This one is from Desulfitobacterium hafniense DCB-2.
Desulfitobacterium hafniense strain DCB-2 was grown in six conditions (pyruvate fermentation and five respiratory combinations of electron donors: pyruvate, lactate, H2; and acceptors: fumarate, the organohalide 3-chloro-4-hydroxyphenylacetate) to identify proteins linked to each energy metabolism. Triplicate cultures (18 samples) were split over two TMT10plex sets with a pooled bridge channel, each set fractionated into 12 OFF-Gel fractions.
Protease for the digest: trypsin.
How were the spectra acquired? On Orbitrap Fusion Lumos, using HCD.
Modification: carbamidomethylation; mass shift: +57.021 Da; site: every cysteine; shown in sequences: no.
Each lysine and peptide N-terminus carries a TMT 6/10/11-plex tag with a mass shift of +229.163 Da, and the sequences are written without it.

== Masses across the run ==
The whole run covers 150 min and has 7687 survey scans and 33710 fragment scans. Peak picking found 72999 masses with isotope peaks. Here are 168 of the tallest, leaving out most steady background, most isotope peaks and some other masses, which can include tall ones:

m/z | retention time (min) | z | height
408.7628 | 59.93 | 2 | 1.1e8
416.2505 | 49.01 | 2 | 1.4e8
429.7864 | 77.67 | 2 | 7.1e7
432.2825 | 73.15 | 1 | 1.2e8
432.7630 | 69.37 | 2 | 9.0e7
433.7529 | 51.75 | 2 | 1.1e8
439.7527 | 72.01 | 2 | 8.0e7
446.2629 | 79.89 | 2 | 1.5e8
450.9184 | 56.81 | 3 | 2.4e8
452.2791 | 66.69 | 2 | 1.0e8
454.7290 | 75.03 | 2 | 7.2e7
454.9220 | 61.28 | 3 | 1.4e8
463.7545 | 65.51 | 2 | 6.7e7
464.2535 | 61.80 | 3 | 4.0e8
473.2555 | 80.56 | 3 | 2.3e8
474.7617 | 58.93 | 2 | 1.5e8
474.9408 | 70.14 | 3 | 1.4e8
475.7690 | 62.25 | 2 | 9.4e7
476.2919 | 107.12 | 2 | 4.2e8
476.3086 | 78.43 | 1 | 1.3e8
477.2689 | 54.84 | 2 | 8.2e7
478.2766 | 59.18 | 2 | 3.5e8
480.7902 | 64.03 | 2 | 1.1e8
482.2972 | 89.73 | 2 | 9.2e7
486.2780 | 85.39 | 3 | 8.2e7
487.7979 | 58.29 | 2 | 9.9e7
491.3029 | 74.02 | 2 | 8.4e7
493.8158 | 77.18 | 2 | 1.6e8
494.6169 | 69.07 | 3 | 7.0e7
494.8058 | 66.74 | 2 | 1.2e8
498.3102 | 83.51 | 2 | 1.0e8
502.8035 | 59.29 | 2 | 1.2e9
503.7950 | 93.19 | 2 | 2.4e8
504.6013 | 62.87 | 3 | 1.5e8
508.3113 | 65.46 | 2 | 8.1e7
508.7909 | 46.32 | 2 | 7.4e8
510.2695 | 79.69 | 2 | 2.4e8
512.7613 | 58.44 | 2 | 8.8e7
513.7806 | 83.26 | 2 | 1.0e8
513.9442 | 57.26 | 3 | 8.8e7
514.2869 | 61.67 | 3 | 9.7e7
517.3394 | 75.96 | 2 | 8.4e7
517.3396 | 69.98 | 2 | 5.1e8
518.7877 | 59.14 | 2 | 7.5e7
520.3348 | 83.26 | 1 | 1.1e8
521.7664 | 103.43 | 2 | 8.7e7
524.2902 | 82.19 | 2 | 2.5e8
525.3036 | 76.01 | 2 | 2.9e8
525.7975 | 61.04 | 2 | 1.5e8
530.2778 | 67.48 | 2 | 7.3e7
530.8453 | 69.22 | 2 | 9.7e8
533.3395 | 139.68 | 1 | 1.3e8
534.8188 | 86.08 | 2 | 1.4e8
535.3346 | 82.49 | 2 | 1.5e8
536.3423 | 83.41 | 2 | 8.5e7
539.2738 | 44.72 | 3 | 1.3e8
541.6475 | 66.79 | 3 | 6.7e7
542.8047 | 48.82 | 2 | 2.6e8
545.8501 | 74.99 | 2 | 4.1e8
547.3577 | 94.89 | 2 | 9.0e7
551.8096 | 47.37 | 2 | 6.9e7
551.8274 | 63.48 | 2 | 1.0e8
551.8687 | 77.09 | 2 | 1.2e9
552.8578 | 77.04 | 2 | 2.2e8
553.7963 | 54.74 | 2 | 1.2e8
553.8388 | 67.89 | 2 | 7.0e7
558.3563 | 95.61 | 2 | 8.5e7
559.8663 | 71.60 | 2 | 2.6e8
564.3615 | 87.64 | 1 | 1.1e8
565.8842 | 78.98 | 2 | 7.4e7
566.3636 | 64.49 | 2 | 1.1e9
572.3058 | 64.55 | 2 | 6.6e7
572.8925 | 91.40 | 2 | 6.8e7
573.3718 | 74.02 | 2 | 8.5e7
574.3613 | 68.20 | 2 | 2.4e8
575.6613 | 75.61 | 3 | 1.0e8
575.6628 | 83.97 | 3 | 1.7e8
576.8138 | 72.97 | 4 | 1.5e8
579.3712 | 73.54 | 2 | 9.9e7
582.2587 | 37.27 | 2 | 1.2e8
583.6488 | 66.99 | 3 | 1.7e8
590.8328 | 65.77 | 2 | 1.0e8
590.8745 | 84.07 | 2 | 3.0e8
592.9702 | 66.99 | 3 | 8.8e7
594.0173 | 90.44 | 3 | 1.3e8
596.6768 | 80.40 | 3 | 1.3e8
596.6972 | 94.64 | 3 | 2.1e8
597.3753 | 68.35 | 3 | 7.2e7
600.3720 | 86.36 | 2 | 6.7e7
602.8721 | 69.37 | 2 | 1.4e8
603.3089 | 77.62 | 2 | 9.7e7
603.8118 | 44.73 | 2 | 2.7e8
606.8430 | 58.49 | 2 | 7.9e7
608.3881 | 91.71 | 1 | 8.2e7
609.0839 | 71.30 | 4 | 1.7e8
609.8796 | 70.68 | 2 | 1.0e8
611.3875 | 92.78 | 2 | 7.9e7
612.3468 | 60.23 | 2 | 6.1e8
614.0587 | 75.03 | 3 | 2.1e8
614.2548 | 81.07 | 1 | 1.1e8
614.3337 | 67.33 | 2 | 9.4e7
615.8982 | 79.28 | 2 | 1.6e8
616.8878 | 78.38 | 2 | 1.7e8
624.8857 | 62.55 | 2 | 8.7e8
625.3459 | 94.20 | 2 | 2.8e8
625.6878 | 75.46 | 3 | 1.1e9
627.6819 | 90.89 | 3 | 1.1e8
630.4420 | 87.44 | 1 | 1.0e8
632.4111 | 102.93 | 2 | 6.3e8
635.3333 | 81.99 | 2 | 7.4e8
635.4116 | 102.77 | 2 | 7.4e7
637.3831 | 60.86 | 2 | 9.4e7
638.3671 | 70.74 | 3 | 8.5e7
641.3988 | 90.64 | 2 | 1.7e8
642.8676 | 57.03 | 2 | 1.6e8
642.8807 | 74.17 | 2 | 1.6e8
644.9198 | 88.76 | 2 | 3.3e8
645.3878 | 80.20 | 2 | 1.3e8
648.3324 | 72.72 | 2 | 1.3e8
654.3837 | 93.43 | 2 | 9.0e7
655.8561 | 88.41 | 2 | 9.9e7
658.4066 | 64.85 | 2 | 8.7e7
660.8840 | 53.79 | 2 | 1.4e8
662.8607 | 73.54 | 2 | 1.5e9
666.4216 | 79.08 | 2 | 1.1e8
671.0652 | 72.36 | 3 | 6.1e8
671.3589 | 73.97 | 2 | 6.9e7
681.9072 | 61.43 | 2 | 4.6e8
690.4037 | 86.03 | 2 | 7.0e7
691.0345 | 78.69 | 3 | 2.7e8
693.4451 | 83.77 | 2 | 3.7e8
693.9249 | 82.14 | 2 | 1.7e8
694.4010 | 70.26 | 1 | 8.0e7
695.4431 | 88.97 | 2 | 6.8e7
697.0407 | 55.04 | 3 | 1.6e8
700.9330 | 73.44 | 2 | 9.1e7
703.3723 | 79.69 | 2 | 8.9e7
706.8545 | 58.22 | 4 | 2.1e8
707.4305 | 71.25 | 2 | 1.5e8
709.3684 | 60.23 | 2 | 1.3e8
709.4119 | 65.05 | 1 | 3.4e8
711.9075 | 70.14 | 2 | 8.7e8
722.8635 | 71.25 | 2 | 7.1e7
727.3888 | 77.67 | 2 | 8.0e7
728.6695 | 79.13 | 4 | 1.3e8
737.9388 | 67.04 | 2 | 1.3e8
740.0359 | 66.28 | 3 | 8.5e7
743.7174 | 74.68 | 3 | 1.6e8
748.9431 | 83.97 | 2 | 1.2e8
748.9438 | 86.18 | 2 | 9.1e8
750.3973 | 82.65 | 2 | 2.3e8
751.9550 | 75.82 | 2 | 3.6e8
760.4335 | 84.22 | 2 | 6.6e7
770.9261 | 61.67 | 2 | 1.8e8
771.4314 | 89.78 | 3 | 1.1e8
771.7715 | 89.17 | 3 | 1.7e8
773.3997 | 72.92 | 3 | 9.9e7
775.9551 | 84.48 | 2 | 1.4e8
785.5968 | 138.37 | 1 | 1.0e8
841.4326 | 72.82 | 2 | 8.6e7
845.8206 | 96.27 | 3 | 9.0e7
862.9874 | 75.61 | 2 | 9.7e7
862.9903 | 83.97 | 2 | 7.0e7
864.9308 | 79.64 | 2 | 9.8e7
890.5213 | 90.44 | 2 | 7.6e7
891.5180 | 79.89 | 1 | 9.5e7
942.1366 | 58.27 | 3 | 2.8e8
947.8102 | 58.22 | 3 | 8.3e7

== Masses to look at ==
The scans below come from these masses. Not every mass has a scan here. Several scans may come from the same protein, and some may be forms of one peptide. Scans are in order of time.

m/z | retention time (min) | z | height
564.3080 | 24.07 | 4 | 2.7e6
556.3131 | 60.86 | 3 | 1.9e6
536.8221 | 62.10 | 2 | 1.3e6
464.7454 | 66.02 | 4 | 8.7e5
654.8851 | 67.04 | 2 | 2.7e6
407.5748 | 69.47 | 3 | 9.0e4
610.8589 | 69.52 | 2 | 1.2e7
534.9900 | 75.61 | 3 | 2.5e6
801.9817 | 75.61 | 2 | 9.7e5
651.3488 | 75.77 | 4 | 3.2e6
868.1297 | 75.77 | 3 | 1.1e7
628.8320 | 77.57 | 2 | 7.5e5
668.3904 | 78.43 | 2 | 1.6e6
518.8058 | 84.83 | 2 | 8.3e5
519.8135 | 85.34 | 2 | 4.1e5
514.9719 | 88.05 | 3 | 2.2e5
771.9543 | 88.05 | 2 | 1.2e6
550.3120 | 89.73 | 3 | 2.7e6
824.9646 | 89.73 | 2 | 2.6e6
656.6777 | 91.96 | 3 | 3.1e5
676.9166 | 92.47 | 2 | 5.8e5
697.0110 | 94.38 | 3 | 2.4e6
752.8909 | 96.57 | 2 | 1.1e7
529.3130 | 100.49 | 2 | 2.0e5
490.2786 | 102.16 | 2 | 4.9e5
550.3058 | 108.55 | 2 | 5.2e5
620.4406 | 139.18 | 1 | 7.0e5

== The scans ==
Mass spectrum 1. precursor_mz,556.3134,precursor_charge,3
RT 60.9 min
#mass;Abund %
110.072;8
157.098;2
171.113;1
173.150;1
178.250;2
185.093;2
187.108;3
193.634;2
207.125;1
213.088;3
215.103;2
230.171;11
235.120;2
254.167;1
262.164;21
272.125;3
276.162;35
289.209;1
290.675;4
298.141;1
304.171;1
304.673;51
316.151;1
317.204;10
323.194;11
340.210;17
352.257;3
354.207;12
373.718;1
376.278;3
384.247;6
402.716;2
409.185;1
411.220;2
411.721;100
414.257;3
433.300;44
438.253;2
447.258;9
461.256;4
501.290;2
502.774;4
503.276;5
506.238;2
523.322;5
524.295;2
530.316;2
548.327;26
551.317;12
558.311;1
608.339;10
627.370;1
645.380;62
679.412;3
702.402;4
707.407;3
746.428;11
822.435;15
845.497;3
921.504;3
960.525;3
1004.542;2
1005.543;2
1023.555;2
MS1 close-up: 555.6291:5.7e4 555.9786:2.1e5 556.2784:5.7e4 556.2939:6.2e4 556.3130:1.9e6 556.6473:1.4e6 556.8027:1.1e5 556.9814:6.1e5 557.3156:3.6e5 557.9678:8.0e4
Best hit: SPHGVDVTPDGK 0.99
From: Nitrous-oxide reductase (Dhaf_0209, B8FZJ4)
Marked peaks:
110.07 → imm H
157.10 → int GV
185.09 → int PD-CO
187.11 → int VD-CO
207.13 → int PH-CO
213.09 → int PD
215.10 → int VD
230.17 → cleaved tag
235.12 → int PH
272.13 → int GVD
276.16 → b3²⁺
289.21 → a1
298.14 → int DVT-H2O
304.67 → b4²⁺
316.15 → int DVT
317.20 → b1
323.19 → y4²⁺
354.21 → b5²⁺
373.72 → y5²⁺
376.28 → y1
402.72 → b6-H2O²⁺
409.19 → int HGVD
411.72 → b6²⁺
414.26 → b2
433.30 → y2
461.26 → b7²⁺
502.77 → b8-H2O²⁺
503.28 → b8-H2O²⁺ M+1
506.24 → int PHGVD
523.32 → a3
530.32 → y3-H2O
548.33 → y3
551.32 → b3
608.34 → b4
627.37 → y4-H2O
645.38 → y4
679.41 → a5
707.41 → b5
746.43 → y5
822.44 → b6
845.50 → y6
921.50 → b7
960.53 → y7
1004.54 → b8-H2O

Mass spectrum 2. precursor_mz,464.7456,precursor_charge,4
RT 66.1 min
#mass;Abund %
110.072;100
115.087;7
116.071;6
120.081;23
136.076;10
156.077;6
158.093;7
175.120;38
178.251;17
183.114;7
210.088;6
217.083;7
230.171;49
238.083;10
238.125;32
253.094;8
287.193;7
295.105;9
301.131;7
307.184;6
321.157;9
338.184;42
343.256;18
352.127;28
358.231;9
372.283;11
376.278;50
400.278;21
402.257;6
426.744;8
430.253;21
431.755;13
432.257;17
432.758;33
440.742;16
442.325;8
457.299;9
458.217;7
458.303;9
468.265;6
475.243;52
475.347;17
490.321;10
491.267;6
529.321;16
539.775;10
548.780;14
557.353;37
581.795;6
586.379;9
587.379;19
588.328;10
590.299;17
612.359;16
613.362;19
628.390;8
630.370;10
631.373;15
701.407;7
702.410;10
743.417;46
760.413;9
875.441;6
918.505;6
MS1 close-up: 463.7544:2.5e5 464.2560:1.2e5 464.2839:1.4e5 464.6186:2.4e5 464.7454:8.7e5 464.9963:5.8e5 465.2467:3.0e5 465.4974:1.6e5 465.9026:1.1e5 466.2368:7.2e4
Best hit: LVDADHTDTAIHYR 0.99
From: CRISPR-associated HD domain protein (Dhaf_2186, B8FSK9)
Marked peaks:
110.07 → imm H
136.08 → imm Y
158.09 → y1-NH3
175.12 → y1
217.08 → int TD
230.17 → cleaved tag
238.13 → y3²⁺
253.09 → int DH
301.13 → int HY
321.16 → y2-NH3
338.18 → y2
343.26 → b1
440.74 → b6²⁺
442.33 → b2
458.22 → y3-NH3
475.24 → y3
491.27 → b7²⁺
539.78 → b8-H2O²⁺
548.78 → b8²⁺
557.35 → b3
588.33 → y4
590.30 → b9-H2O²⁺
628.39 → b4
743.42 → b5
760.41 → y6
875.44 → y7

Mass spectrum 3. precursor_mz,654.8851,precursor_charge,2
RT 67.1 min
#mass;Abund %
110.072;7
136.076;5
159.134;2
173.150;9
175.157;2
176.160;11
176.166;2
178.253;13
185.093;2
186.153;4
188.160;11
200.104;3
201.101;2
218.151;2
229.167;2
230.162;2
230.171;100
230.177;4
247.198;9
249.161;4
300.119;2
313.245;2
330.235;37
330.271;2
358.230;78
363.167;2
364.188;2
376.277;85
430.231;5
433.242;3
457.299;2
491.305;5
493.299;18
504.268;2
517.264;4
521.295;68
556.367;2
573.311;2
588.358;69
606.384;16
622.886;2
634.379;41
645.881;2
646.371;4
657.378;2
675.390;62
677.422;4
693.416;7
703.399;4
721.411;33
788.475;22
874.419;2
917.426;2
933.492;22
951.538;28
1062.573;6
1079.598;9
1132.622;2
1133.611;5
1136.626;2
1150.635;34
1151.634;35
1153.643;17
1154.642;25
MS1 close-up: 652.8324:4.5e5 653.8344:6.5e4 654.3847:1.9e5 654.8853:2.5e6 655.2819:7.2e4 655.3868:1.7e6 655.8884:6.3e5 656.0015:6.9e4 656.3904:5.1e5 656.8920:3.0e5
Best hit: QYISPDK 0.99
From: Haloacid dehalogenase domain protein hydrolase (Dhaf_3082, B8G044)
Marked peaks:
136.08 → imm Y
185.09 → int SP
230.17 → cleaved tag
300.12 → int SPD
330.24 → a1
358.23 → b1
364.19 → int YIS
376.28 → y1
491.31 → y2
493.30 → a2
504.27 → b2-NH3
521.30 → b2
588.36 → y3
606.38 → a3
634.38 → b3
645.88 → p-H2O²⁺
646.37 → p-NH3²⁺
657.38 → y4-H2O
675.39 → y4
693.42 → a4
703.40 → b4-H2O
721.41 → b4
788.48 → y5
933.49 → b6
951.54 → y6

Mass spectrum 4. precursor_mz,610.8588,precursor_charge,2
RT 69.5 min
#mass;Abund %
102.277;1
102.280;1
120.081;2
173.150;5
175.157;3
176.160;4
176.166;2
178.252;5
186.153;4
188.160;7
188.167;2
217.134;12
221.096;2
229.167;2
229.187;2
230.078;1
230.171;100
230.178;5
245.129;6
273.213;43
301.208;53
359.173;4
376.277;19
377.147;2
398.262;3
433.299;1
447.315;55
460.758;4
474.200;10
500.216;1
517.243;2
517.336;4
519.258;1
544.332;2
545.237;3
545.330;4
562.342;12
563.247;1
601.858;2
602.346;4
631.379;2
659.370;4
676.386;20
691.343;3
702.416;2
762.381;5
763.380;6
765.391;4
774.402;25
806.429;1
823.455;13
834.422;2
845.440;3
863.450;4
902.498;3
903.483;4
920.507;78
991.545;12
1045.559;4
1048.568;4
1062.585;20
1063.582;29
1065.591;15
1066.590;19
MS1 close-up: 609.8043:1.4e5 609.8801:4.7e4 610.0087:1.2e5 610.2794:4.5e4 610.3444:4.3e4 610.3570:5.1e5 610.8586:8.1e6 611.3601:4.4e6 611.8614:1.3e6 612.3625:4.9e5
Best hit: APFNDAK 0.99
From: 4-phytase (Dhaf_0453, B8G1Z7)
Marked peaks:
120.08 → imm F
217.13 → int PF-CO
230.08 → int ND
230.17 → cleaved tag
245.13 → int PF
273.21 → a1
301.21 → b1
359.17 → int PFN
376.28 → y1
377.15 → int FND
398.26 → b2
447.32 → y2
460.76 → y6²⁺
474.20 → int PFND
517.34 → a3
544.33 → y3-H2O
545.24 → int PFNDA
545.33 → b3
562.34 → y3
601.86 → p-H2O²⁺
602.35 → p-NH3²⁺
631.38 → a4
659.37 → b4
676.39 → y4
774.40 → b5
806.43 → y5-NH3
823.46 → y5
845.44 → b6
902.50 → y6-H2O
903.48 → y6-NH3
920.51 → y6

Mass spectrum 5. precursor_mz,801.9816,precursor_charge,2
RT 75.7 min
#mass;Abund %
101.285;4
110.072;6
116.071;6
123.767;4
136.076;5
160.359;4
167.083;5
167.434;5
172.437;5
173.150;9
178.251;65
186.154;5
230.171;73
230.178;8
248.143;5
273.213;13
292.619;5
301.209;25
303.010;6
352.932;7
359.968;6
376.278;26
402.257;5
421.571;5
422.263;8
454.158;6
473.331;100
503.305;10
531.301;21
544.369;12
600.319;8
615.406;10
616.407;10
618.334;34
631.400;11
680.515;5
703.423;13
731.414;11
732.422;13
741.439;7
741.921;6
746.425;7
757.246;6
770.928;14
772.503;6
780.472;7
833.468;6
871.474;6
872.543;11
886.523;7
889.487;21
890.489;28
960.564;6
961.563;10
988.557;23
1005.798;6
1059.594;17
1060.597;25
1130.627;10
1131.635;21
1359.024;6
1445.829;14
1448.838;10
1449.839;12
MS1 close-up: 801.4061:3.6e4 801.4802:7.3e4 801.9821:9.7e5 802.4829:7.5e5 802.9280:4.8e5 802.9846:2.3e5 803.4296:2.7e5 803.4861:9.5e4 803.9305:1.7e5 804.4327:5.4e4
Best hit: ATESITGVAAPK 0.99
From: nitrite reductase (cytochrome; ammonia-forming) (Dhaf_4234, B8FUH1)
Marked peaks:
230.17 → cleaved tag
273.21 → a1
301.21 → b1
376.28 → y1
402.26 → b2
473.33 → y2
503.31 → a3
531.30 → b3
544.37 → y3
600.32 → b4-H2O
615.41 → y4
618.33 → b4
703.42 → a5
731.41 → b5
871.47 → b7-H2O
872.54 → y7
889.49 → b7
960.56 → a8
988.56 → b8
1059.59 → b9
1130.63 → b10

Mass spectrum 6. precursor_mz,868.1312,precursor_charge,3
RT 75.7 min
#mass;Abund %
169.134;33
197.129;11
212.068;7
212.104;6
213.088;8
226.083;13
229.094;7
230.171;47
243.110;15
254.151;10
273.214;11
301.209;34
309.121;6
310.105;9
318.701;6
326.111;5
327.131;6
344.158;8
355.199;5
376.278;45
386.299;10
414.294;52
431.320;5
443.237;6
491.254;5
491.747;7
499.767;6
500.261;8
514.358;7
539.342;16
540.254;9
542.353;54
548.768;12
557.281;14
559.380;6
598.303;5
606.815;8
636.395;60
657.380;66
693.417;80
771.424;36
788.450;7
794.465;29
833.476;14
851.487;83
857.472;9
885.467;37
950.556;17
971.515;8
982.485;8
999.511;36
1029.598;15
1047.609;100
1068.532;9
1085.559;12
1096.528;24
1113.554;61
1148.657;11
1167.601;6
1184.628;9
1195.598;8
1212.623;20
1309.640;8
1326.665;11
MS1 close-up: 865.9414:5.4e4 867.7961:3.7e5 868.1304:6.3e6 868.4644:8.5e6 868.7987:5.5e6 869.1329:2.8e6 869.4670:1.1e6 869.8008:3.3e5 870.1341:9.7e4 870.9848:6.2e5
Best hit: ALQDNNNNVNQTPVGTGPYK 0.99
From: 4-phytase (Dhaf_0453, B8G1Z7)
Marked peaks:
169.13 → int PV-CO
197.13 → int PV
229.09 → int NN
230.17 → cleaved tag
243.11 → int NQ
254.15 → int PVG
273.21 → a1
301.21 → b1
318.70 → y3²⁺
344.16 → int NQT
355.20 → int TPVG
376.28 → y1
386.30 → a2
414.29 → b2
514.36 → a3
539.34 → y2
542.35 → b3
636.40 → y3
657.38 → b4
693.42 → y4
771.42 → b5
794.47 → y5
833.48 → y6-H2O
851.49 → y6
857.47 → a6
885.47 → b6
950.56 → y7
971.52 → a7
982.49 → b7-NH3
999.51 → b7
1029.60 → y8-H2O
1047.61 → y8
1085.56 → a8
1096.53 → b8-NH3
1113.55 → b8
1148.66 → y9
1184.63 → a9
1195.60 → b9-NH3
1212.62 → b9
1309.64 → b10-NH3
1326.67 → b10

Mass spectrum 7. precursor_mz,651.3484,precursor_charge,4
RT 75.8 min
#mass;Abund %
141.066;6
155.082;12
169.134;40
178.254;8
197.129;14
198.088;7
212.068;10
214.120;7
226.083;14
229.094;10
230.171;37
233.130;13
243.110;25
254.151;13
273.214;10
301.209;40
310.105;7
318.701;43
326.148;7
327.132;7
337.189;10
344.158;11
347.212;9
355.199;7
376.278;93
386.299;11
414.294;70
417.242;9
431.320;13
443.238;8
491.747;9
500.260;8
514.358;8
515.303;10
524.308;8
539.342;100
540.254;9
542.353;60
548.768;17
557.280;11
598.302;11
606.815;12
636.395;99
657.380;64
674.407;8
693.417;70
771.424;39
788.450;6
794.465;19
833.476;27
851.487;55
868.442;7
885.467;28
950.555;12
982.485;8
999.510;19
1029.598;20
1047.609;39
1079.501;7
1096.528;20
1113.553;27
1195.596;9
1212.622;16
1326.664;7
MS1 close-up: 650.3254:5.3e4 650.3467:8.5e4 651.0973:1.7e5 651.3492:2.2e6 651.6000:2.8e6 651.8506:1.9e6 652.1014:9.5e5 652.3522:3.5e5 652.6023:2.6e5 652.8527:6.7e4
The same neutral mass as scan 6, in a different charge state and at about the same time. Shared peaks include that scan's y2, y3, y3²⁺, y4, y5, y6, y7 and y8.
Best hit: ALQDNNNNVNQTPVGTGPYK 0.99
From: 4-phytase (Dhaf_0453, B8G1Z7)
Marked peaks:
155.08 → int GP
169.13 → int PV-CO
197.13 → int PV
214.12 → int NV
229.09 → int NN
230.17 → cleaved tag
243.11 → int NQ
254.15 → int PVG
273.21 → a1
301.21 → b1
318.70 → y3²⁺
326.15 → int NQT-H2O
344.16 → int NQT
347.21 → y4²⁺
355.20 → int TPVG
376.28 → y1
386.30 → a2
414.29 → b2
417.24 → y6-H2O²⁺
514.36 → a3
515.30 → y8-H2O²⁺
524.31 → y8²⁺
539.34 → y2
542.35 → b3
636.40 → y3
657.38 → b4
693.42 → y4
771.42 → b5
794.47 → y5
833.48 → y6-H2O
851.49 → y6
868.44 → b6-NH3
885.47 → b6
950.56 → y7
982.49 → b7-NH3
999.51 → b7
1029.60 → y8-H2O
1047.61 → y8
1096.53 → b8-NH3
1113.55 → b8
1195.60 → b9-NH3
1212.62 → b9
1326.66 → b10

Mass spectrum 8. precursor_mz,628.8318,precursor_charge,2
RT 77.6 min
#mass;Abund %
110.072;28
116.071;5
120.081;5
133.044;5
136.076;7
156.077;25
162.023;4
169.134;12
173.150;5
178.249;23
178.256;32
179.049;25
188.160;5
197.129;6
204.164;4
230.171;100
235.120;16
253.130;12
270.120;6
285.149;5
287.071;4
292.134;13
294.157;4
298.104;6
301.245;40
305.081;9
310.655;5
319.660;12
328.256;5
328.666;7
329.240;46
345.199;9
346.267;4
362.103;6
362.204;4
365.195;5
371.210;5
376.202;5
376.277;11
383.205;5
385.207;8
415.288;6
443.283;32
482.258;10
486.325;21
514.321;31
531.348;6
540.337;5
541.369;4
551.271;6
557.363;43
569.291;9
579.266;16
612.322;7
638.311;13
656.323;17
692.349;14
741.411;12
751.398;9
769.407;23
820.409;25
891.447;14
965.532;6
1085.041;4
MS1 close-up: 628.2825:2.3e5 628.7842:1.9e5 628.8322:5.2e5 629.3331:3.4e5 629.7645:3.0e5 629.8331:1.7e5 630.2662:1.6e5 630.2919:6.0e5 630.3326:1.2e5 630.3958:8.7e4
Best hit: DHSSLPVIC 0.99
From: Homocysteine S-methyltransferase (Dhaf_0839, B8FX16)
Marked peaks:
110.07 → imm H
133.04 → imm C(cam)
179.05 → y1
230.17 → cleaved tag
292.13 → y2
319.66 → b4-H2O²⁺
328.67 → b4²⁺
345.20 → b1
376.20 → b5-H2O²⁺
385.21 → b5²⁺
482.26 → b2
569.29 → b3
638.31 → b4-H2O
656.32 → b4
741.41 → a5
751.40 → b5-H2O
769.41 → b5
965.53 → b7

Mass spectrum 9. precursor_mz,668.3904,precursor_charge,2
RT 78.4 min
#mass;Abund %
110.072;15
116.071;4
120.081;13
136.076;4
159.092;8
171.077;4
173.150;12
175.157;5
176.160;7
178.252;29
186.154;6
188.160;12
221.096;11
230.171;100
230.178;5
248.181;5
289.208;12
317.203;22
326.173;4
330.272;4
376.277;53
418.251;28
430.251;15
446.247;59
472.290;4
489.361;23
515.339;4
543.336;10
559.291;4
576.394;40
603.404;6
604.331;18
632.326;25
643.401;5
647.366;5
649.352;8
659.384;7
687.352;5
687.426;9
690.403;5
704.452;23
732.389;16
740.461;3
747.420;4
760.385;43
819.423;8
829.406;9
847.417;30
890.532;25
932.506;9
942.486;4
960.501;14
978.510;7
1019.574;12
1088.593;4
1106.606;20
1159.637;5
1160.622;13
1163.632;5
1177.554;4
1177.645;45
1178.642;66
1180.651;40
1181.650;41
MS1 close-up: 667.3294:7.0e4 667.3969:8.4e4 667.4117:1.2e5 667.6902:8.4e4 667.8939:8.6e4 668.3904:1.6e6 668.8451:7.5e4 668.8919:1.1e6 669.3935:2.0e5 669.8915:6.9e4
Best hit: SEWQSLK 0.99
From: Methyl-accepting chemotaxis sensory transducer (Dhaf_0283, B8G0T2)
Marked peaks:
159.09 → imm W
230.17 → cleaved tag
289.21 → a1
317.20 → b1
376.28 → y1
418.25 → a2
446.25 → b2
489.36 → y2
576.39 → y3
604.33 → a3
632.33 → b3
659.38 → p-H2O²⁺
687.43 → y4-NH3
704.45 → y4
732.39 → a4
760.39 → b4
819.42 → a5
829.41 → b5-H2O
847.42 → b5
890.53 → y5
932.51 → a6
942.49 → b6-H2O
960.50 → b6
1019.57 → y6

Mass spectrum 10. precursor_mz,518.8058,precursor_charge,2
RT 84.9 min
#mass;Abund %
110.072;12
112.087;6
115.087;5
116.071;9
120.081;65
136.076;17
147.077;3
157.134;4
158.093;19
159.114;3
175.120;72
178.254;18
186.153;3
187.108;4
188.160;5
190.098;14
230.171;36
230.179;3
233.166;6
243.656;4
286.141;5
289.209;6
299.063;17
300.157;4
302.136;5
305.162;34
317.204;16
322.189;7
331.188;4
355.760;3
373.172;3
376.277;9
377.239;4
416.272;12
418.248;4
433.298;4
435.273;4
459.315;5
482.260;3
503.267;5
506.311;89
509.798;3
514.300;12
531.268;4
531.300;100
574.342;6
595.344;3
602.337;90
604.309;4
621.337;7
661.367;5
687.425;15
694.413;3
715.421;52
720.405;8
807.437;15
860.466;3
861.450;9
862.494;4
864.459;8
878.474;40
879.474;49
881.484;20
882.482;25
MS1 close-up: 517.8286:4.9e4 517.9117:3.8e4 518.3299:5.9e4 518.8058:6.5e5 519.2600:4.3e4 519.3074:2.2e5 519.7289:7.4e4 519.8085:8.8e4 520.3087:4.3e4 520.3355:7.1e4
Best hit: SVDALFR 0.99
From: ABC transporter related (Dhaf_2548, B8FV66)
Marked peaks:
112.09 → imm R-NH3
120.08 → imm F
158.09 → y1-NH3
175.12 → y1
230.17 → cleaved tag
286.14 → int VDA
289.21 → a1
300.16 → int DAL
305.16 → y2-NH3
317.20 → b1
322.19 → y2
416.27 → b2
418.25 → y3-NH3
435.27 → y3
506.31 → y4
509.80 → p-H2O²⁺
531.30 → b3
574.34 → a4
602.34 → b4
604.31 → y5-NH3
621.34 → y5
687.43 → a5
715.42 → b5
720.41 → y6
862.49 → b6

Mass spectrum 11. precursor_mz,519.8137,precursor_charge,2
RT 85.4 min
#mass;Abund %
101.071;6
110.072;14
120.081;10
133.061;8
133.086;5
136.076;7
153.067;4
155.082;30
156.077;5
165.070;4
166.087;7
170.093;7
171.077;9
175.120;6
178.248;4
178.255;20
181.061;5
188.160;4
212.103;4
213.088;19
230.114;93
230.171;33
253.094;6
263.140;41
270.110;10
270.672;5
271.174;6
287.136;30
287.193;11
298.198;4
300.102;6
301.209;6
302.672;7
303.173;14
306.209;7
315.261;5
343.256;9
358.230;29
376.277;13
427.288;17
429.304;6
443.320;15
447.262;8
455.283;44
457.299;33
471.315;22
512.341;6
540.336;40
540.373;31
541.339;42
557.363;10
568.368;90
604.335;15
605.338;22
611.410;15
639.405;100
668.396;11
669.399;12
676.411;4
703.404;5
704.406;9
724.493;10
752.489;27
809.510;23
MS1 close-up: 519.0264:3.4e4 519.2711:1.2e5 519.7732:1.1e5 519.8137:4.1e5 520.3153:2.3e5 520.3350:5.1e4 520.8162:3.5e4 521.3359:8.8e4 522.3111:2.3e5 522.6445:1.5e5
Best hit: GPAIALGPN 0.99
From: Peptidase M42 family protein (Dhaf_2768, B8FX73)
Marked peaks:
133.06 → y1
155.08 → int GP
212.10 → y2-H2O
213.09 → y2-NH3
230.11 → y2
230.17 → cleaved tag
270.11 → y3-NH3
287.14 → y3
287.19 → b1
427.29 → a3
455.28 → b3
540.37 → a4
568.37 → b4
611.41 → a5
639.41 → b5
724.49 → a6
752.49 → b6
809.51 → b7

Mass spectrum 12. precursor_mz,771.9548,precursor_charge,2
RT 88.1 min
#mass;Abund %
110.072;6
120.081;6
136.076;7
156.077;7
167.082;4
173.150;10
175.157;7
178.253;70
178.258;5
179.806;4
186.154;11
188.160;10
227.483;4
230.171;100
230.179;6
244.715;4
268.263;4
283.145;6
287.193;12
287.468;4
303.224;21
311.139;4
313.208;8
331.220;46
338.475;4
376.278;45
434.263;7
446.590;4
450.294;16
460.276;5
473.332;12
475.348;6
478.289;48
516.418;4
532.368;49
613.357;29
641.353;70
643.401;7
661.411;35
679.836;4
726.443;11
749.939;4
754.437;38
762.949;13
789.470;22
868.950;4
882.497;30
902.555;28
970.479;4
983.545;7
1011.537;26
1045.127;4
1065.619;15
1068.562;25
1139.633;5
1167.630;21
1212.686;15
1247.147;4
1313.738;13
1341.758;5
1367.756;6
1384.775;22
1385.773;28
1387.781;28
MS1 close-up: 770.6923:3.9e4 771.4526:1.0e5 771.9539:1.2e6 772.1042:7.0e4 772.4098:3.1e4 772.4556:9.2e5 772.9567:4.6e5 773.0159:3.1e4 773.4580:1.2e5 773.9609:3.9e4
Best hit: TFYLQEGVK 0.99
From: 4-phytase (Dhaf_0453, B8G1Z7)
Marked peaks:
120.08 → imm F
136.08 → imm Y
230.17 → cleaved tag
283.15 → int FY-CO
303.22 → a1
311.14 → int FY
331.22 → b1
376.28 → y1
450.29 → a2
460.28 → b2-H2O
475.35 → y2
478.29 → b2
532.37 → y3
613.36 → a3
641.35 → b3
643.40 → y4-H2O
661.41 → y4
726.44 → a4
754.44 → b4
762.95 → p-H2O²⁺
789.47 → y5
882.50 → b5
902.56 → y6
983.55 → a6
1011.54 → b6
1065.62 → y7
1068.56 → b7
1139.63 → a8
1167.63 → b8
1212.69 → y8

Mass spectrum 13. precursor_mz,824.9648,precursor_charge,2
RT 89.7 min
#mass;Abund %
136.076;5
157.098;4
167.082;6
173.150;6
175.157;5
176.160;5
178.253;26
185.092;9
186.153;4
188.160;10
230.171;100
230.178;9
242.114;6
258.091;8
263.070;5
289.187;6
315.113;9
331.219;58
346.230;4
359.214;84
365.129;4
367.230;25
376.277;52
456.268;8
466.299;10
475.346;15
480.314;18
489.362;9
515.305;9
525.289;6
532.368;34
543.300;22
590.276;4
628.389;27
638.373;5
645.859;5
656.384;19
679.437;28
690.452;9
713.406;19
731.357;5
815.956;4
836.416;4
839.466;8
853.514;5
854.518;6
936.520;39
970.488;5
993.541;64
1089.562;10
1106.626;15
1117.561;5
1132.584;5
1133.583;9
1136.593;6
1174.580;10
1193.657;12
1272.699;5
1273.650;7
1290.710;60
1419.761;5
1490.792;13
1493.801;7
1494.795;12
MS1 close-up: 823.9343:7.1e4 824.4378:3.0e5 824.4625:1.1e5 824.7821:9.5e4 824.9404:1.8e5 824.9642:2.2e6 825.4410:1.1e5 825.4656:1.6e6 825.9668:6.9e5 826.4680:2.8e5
Best hit: EPSLGPCFGVK 0.99
From: Formate--tetrahydrofolate ligase 1 (fhs1, Q251P8)
Marked peaks:
157.10 → int GV
167.08 → int PS-H2O
185.09 → int PS
230.17 → cleaved tag
258.09 → int PC
315.11 → int GPC
331.22 → a1
359.21 → b1
365.13 → int CFG
376.28 → y1
456.27 → b2
475.35 → y2
515.31 → a3
525.29 → b3-H2O
532.37 → y3
543.30 → b3
628.39 → a4
638.37 → b4-H2O
645.86 → y10²⁺
656.38 → b4
679.44 → y4
713.41 → b5
815.96 → p-H2O²⁺
839.47 → y5
936.52 → y6
970.49 → b7
993.54 → y7
1089.56 → a8
1106.63 → y8
1117.56 → b8
1174.58 → b9
1193.66 → y9
1272.70 → y10-H2O
1273.65 → b10
1290.71 → y10

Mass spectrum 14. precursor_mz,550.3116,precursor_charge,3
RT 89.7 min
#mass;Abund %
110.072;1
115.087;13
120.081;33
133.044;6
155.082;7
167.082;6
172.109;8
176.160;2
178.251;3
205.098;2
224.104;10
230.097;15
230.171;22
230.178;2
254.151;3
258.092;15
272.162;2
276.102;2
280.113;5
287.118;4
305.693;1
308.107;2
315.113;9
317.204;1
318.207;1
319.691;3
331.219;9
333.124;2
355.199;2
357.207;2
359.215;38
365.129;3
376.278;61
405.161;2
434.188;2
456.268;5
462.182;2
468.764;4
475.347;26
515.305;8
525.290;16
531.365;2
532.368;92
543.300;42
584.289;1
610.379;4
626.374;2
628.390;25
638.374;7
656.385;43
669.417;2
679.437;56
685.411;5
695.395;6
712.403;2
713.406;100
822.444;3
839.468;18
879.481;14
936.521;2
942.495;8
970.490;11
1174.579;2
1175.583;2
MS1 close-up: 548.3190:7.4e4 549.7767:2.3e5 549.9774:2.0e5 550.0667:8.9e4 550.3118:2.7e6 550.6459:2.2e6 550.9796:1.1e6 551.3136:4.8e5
The same neutral mass as scan 13, at another charge and at about the same time. Recurring here: that scan's b7, b9, y1, y2, y3, y4, y5 and y6.
Best hit: EPSLGPCFGVK 0.99
From: Formate--tetrahydrofolate ligase 1 (fhs1, Q251P8)
Marked peaks:
120.08 → imm F
133.04 → imm C(cam)
155.08 → int GP
205.10 → int FG
230.10 → int PC-CO
230.17 → cleaved tag
258.09 → int PC
280.11 → int CF-CO
308.11 → int CF
315.11 → int GPC
331.22 → a1
355.20 → int PSLG
359.22 → b1
365.13 → int CFG
376.28 → y1
405.16 → int PCF
456.27 → b2
462.18 → int GPCF
468.76 → y6²⁺
475.35 → y2
515.31 → a3
525.29 → b3-H2O
532.37 → y3
543.30 → b3
628.39 → a4
638.37 → b4-H2O
656.39 → b4
679.44 → y4
685.41 → a5
695.40 → b5-H2O
713.41 → b5
822.44 → y5-NH3
839.47 → y5
936.52 → y6
942.50 → a7
970.49 → b7
1174.58 → b9
1175.58 → b9 M+1

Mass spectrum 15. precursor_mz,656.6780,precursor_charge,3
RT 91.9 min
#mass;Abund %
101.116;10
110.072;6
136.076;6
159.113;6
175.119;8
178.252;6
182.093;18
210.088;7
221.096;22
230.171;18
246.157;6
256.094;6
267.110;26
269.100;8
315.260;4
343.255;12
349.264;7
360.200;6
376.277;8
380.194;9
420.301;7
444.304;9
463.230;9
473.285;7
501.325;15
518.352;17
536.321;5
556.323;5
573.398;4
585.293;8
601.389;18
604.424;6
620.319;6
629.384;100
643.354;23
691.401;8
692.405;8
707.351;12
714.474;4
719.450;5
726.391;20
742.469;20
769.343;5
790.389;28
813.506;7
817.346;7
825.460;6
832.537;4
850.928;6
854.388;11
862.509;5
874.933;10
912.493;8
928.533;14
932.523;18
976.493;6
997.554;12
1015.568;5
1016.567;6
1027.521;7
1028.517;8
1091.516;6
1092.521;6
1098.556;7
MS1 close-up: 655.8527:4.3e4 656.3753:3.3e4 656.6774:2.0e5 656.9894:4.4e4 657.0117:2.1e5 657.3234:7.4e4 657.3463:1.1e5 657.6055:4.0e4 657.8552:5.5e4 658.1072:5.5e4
Best hit: LTGQIADSVM[+15.9949]SM[+15.9949]LNAR 0.99
From: GTP cyclohydrolase 1 (folE, B8FYT0)
Marked peaks:
175.12 → y1
230.17 → cleaved tag
246.16 → y2
315.26 → a1
343.26 → b1
360.20 → y3
444.30 → b2
473.29 → y4
501.33 → b3
556.32 → y5-CH4SO
601.39 → a4
620.32 → y5
629.38 → b4
643.35 → y6-CH4SO
707.35 → y6
714.47 → a5
742.47 → b5
790.39 → y7-CH4SO
813.51 → b6
854.39 → y7
928.53 → b7
976.49 → y9-CH4SO
997.55 → b8-H2O
1015.57 → b8
1016.57 → b8 M+1
1091.52 → y10-CH4SO
1092.52 → y10-CH4SO M+1

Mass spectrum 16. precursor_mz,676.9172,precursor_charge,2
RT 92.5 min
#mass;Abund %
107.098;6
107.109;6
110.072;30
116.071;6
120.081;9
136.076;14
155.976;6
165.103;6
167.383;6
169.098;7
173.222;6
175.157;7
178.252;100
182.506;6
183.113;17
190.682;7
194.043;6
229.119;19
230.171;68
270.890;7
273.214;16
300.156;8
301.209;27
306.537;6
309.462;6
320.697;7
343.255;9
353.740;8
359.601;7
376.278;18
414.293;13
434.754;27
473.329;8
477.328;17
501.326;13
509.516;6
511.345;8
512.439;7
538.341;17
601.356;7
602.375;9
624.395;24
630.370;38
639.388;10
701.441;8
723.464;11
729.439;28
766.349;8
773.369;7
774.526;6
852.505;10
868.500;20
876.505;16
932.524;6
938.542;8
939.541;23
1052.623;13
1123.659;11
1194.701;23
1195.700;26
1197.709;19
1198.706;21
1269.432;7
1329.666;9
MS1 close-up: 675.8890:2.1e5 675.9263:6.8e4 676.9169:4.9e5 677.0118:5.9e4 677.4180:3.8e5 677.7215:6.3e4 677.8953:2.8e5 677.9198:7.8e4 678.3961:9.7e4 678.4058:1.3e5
Best hit: ALSEVFTK 0.99
From: Formate--tetrahydrofolate ligase 1 (fhs1, Q251P8)
Marked peaks:
120.08 → imm F
230.17 → cleaved tag
273.21 → a1
301.21 → b1
376.28 → y1
414.29 → b2
473.33 → a3
477.33 → y2
501.33 → b3
602.38 → a4
624.40 → y3
630.37 → b4
701.44 → a5
723.46 → y4
729.44 → b5
852.51 → y5
876.51 → b6
939.54 → y6
1052.62 → y7

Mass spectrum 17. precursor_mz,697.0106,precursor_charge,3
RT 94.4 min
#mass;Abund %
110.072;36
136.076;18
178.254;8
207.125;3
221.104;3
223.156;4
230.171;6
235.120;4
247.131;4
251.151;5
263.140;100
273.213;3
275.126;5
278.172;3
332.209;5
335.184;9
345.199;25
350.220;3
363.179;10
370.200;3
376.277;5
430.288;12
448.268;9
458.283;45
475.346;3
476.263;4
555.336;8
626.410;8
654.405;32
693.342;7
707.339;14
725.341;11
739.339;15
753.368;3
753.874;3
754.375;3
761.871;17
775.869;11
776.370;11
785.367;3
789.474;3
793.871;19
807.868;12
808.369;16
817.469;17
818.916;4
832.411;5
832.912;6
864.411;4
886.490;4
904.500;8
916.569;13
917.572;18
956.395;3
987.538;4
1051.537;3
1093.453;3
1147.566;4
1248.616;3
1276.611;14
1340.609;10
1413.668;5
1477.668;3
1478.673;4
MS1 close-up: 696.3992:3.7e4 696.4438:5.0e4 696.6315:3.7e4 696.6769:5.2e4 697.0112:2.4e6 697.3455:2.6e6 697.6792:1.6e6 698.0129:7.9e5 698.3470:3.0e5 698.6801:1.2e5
Best hit: DIPVYSM[+15.9949]CEHHLVPF 0.99
From: GTP cyclohydrolase 1 (folE, B8FYT0)
Marked peaks:
110.07 → imm H
136.08 → imm Y
223.16 → int HL-CO
230.17 → cleaved tag
247.13 → int HH-CO
251.15 → int HL
263.14 → y2
275.13 → int HH
345.20 → b1
350.22 → int HLV
430.29 → a2
458.28 → b2
555.34 → b3
626.41 → a4
654.41 → b4
739.34 → b10²⁺
789.47 → a5
807.87 → b11²⁺
808.37 → b11²⁺ M+1
817.47 → b5
864.41 → b12²⁺
886.49 → b6-H2O
904.50 → b6
987.54 → b7-CH4SO
1051.54 → b7
1147.57 → b8-CH4SO
1276.61 → b9-CH4SO
1340.61 → b9
1413.67 → b10-CH4SO
1477.67 → b10
1478.67 → b10 M+1

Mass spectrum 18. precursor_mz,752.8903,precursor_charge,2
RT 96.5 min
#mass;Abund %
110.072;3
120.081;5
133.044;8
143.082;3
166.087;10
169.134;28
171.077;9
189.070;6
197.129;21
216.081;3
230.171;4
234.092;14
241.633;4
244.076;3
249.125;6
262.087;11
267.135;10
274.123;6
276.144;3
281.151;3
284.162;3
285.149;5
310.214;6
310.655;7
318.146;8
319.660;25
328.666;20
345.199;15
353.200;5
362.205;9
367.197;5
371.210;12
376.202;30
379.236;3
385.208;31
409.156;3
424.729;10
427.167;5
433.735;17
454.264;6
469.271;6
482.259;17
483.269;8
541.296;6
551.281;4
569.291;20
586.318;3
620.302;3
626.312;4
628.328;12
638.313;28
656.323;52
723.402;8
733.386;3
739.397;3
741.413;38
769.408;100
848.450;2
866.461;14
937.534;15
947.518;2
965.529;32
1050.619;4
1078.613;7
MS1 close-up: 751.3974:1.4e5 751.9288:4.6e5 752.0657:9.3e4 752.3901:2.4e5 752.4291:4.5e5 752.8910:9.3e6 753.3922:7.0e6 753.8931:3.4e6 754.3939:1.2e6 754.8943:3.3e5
Relative to scan 8, the neutral mass is about 248.12 Da heavier. Recurring here: scan 8's b1, b2, b3, b4, b5, b5²⁺ and b7. Moved by the same mass: that scan's y1 to 427.17 (y3 here).
Best hit: DHSSLPVICTF 0.99
From: Homocysteine S-methyltransferase (Dhaf_0839, B8FX16)
Marked peaks:
110.07 → imm H
120.08 → imm F
133.04 → imm C(cam)
166.09 → y1
169.13 → int PV-CO
197.13 → int PV
230.17 → cleaved tag
234.09 → int CT-CO
244.08 → int CT-H2O
249.13 → y2-H2O
262.09 → int CT
267.14 → y2
274.12 → int IC
310.21 → int LPV
345.20 → b1
376.20 → b5-H2O²⁺
385.21 → b5²⁺
409.16 → y3-H2O
424.73 → b6-H2O²⁺
427.17 → y3
433.74 → b6²⁺
454.26 → a2
482.26 → b2
483.27 → b7²⁺
541.30 → a3
551.28 → b3-H2O
569.29 → b3
628.33 → a4
638.31 → b4-H2O
656.32 → b4
741.41 → a5
769.41 → b5
848.45 → b6-H2O
866.46 → b6
937.53 → a7
947.52 → b7-H2O
965.53 → b7
1050.62 → a8
1078.61 → b8

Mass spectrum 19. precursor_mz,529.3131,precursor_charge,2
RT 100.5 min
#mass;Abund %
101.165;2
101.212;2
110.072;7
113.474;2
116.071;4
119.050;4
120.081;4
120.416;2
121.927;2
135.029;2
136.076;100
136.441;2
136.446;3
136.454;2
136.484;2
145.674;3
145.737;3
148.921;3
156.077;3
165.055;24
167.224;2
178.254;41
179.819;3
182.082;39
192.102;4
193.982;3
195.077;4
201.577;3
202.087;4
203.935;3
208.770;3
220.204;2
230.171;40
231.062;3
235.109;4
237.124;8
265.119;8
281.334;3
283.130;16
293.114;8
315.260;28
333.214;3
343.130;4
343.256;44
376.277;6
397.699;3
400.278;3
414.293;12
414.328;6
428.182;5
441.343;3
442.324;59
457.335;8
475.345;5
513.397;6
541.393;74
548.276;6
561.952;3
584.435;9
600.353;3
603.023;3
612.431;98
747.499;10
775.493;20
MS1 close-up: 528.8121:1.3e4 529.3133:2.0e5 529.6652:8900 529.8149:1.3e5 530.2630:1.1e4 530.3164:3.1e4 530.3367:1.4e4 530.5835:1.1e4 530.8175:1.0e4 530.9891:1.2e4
Best hit: IVVAYTY 0.98
From: Formate--tetrahydrofolate ligase 1 (fhs1, Q251P8)
Marked peaks:
136.08 → imm Y
182.08 → y1
230.17 → cleaved tag
235.11 → int AY
265.12 → y2-H2O
283.13 → y2
315.26 → a1
343.26 → b1
414.33 → a2
428.18 → y3-H2O
442.32 → b2
513.40 → a3
541.39 → b3
584.44 → a4
612.43 → b4
747.50 → a5
775.49 → b5

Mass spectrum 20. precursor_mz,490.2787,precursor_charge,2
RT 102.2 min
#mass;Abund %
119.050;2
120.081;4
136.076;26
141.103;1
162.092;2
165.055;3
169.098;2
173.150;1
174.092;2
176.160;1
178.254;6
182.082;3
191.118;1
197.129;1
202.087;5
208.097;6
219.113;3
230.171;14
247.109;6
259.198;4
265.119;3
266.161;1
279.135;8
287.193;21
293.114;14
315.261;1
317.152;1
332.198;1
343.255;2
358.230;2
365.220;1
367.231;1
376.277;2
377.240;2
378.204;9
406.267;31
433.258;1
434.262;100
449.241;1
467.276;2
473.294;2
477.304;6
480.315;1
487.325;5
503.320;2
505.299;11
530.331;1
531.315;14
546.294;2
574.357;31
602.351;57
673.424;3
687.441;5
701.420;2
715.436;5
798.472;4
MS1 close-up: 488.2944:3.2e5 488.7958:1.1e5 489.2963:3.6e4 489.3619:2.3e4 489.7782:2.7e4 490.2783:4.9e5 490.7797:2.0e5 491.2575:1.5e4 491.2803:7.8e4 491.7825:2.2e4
Best hit: AGFPVPY 0.85
From: Pyruvate phosphate dikinase PEP/pyruvate-binding (Dhaf_1117, B8FZV3)
Marked peaks:
120.08 → imm F
136.08 → imm Y
182.08 → y1
230.17 → cleaved tag
279.14 → y2
358.23 → b2
378.20 → y3
477.30 → a3
505.30 → b3
574.36 → a4
602.35 → b4
673.42 → a5
701.42 → b5
798.47 → b6

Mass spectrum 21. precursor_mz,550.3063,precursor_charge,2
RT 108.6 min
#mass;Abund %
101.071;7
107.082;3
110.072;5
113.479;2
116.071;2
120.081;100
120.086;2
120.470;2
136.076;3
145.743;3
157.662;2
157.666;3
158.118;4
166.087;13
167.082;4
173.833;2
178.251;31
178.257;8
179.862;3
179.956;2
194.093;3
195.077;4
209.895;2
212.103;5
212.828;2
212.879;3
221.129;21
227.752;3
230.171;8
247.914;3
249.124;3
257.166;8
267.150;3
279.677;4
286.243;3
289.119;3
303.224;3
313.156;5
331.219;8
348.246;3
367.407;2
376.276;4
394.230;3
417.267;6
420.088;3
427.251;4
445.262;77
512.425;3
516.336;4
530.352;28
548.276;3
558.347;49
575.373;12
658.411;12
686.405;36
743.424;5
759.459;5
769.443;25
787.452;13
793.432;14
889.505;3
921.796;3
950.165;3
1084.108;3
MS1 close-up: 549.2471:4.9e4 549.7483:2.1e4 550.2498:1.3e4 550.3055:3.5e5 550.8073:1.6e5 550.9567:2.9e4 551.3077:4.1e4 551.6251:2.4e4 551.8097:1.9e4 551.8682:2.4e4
Best hit: TNLQTFF 0.99
From: Haloacid dehalogenase domain protein hydrolase (Dhaf_3082, B8G044)
Marked peaks:
101.07 → imm Q
120.08 → imm F
166.09 → y1
221.13 → int TF-CO
230.17 → cleaved tag
249.12 → int TF
303.22 → a1
313.16 → y2
331.22 → b1
417.27 → a2
427.25 → b2-H2O
445.26 → b2
530.35 → a3
558.35 → b3
658.41 → a4
686.41 → b4
759.46 → a5
769.44 → b5-H2O
787.45 → b5

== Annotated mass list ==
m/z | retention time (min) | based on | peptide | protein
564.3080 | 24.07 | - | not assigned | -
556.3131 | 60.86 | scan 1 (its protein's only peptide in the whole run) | SPHGVDVTPDGK | Nitrous-oxide reductase (B8FZJ4) (rests on one peptide)
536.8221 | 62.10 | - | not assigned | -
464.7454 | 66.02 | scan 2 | LVDADHTDTAIHYR | CRISPR-associated HD domain protein (B8FSK9)
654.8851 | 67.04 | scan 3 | QYISPDK | Haloacid dehalogenase domain protein hydrolase (B8G044)
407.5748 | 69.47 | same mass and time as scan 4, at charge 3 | APFNDAK | 4-phytase (B8G1Z7)
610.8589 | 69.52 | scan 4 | APFNDAK | 4-phytase (B8G1Z7)
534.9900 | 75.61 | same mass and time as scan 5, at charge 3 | ATESITGVAAPK | nitrite reductase (cytochrome; ammonia-forming) (B8FUH1)
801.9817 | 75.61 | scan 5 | ATESITGVAAPK | nitrite reductase (cytochrome; ammonia-forming) (B8FUH1)
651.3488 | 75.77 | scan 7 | ALQDNNNNVNQTPVGTGPYK | 4-phytase (B8G1Z7)
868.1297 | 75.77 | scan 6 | ALQDNNNNVNQTPVGTGPYK | 4-phytase (B8G1Z7)
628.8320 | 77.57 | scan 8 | DHSSLPVIC | Homocysteine S-methyltransferase (B8FX16)
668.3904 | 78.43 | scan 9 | SEWQSLK | Methyl-accepting chemotaxis sensory transducer (B8G0T2)
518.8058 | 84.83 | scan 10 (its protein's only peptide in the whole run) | SVDALFR | ABC transporter related (B8FV66) (rests on one peptide)
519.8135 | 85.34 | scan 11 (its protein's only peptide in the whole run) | GPAIALGPN | Peptidase M42 family protein (B8FX73) (rests on one peptide)
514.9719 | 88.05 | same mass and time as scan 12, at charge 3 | TFYLQEGVK | 4-phytase (B8G1Z7)
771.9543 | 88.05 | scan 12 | TFYLQEGVK | 4-phytase (B8G1Z7)
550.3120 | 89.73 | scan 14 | EPSLGPCFGVK | fhs1
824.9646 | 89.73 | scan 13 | EPSLGPCFGVK | fhs1
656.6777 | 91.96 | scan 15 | LTGQIADSVM[+15.9949]SM[+15.9949]LNAR | folE
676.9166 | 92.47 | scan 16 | ALSEVFTK | fhs1
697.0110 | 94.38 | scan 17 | DIPVYSM[+15.9949]CEHHLVPF | folE
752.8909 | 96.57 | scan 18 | DHSSLPVICTF | Homocysteine S-methyltransferase (B8FX16)
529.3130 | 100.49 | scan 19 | IVVAYTY | fhs1
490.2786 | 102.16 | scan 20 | AGFPVPY | Pyruvate phosphate dikinase PEP/pyruvate-binding (B8FZV3)
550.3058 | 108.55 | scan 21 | TNLQTFF | Haloacid dehalogenase domain protein hydrolase (B8G044)
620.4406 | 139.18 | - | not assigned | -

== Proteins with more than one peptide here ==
- Scans 3 and 21: 2 peptides of Haloacid dehalogenase domain protein hydrolase (Dhaf_3082, B8G044). These scans cover residues 35-41 and 62-68 of its 231 residues.
- Scans 4, 6, 7 and 12: 3 peptides of 4-phytase (Dhaf_0453, B8G1Z7). These scans cover residues 107-115, 192-211 and 298-304 of its 526 residues.
- Scans 8 and 18: 2 peptides of Homocysteine S-methyltransferase (Dhaf_0839, B8FX16). These scans cover residues 157-167 of its 285 residues.
- Scans 13, 14, 16 and 19: 3 peptides of Formate--tetrahydrofolate ligase 1 (fhs1, Q251P8). These scans cover residues 95-105, 222-228 and 404-411 of its 556 residues.
- Scans 15 and 17: 2 peptides of GTP cyclohydrolase 1 (folE, B8FYT0). These scans cover residues 68-82 and 120-135 of its 185 residues.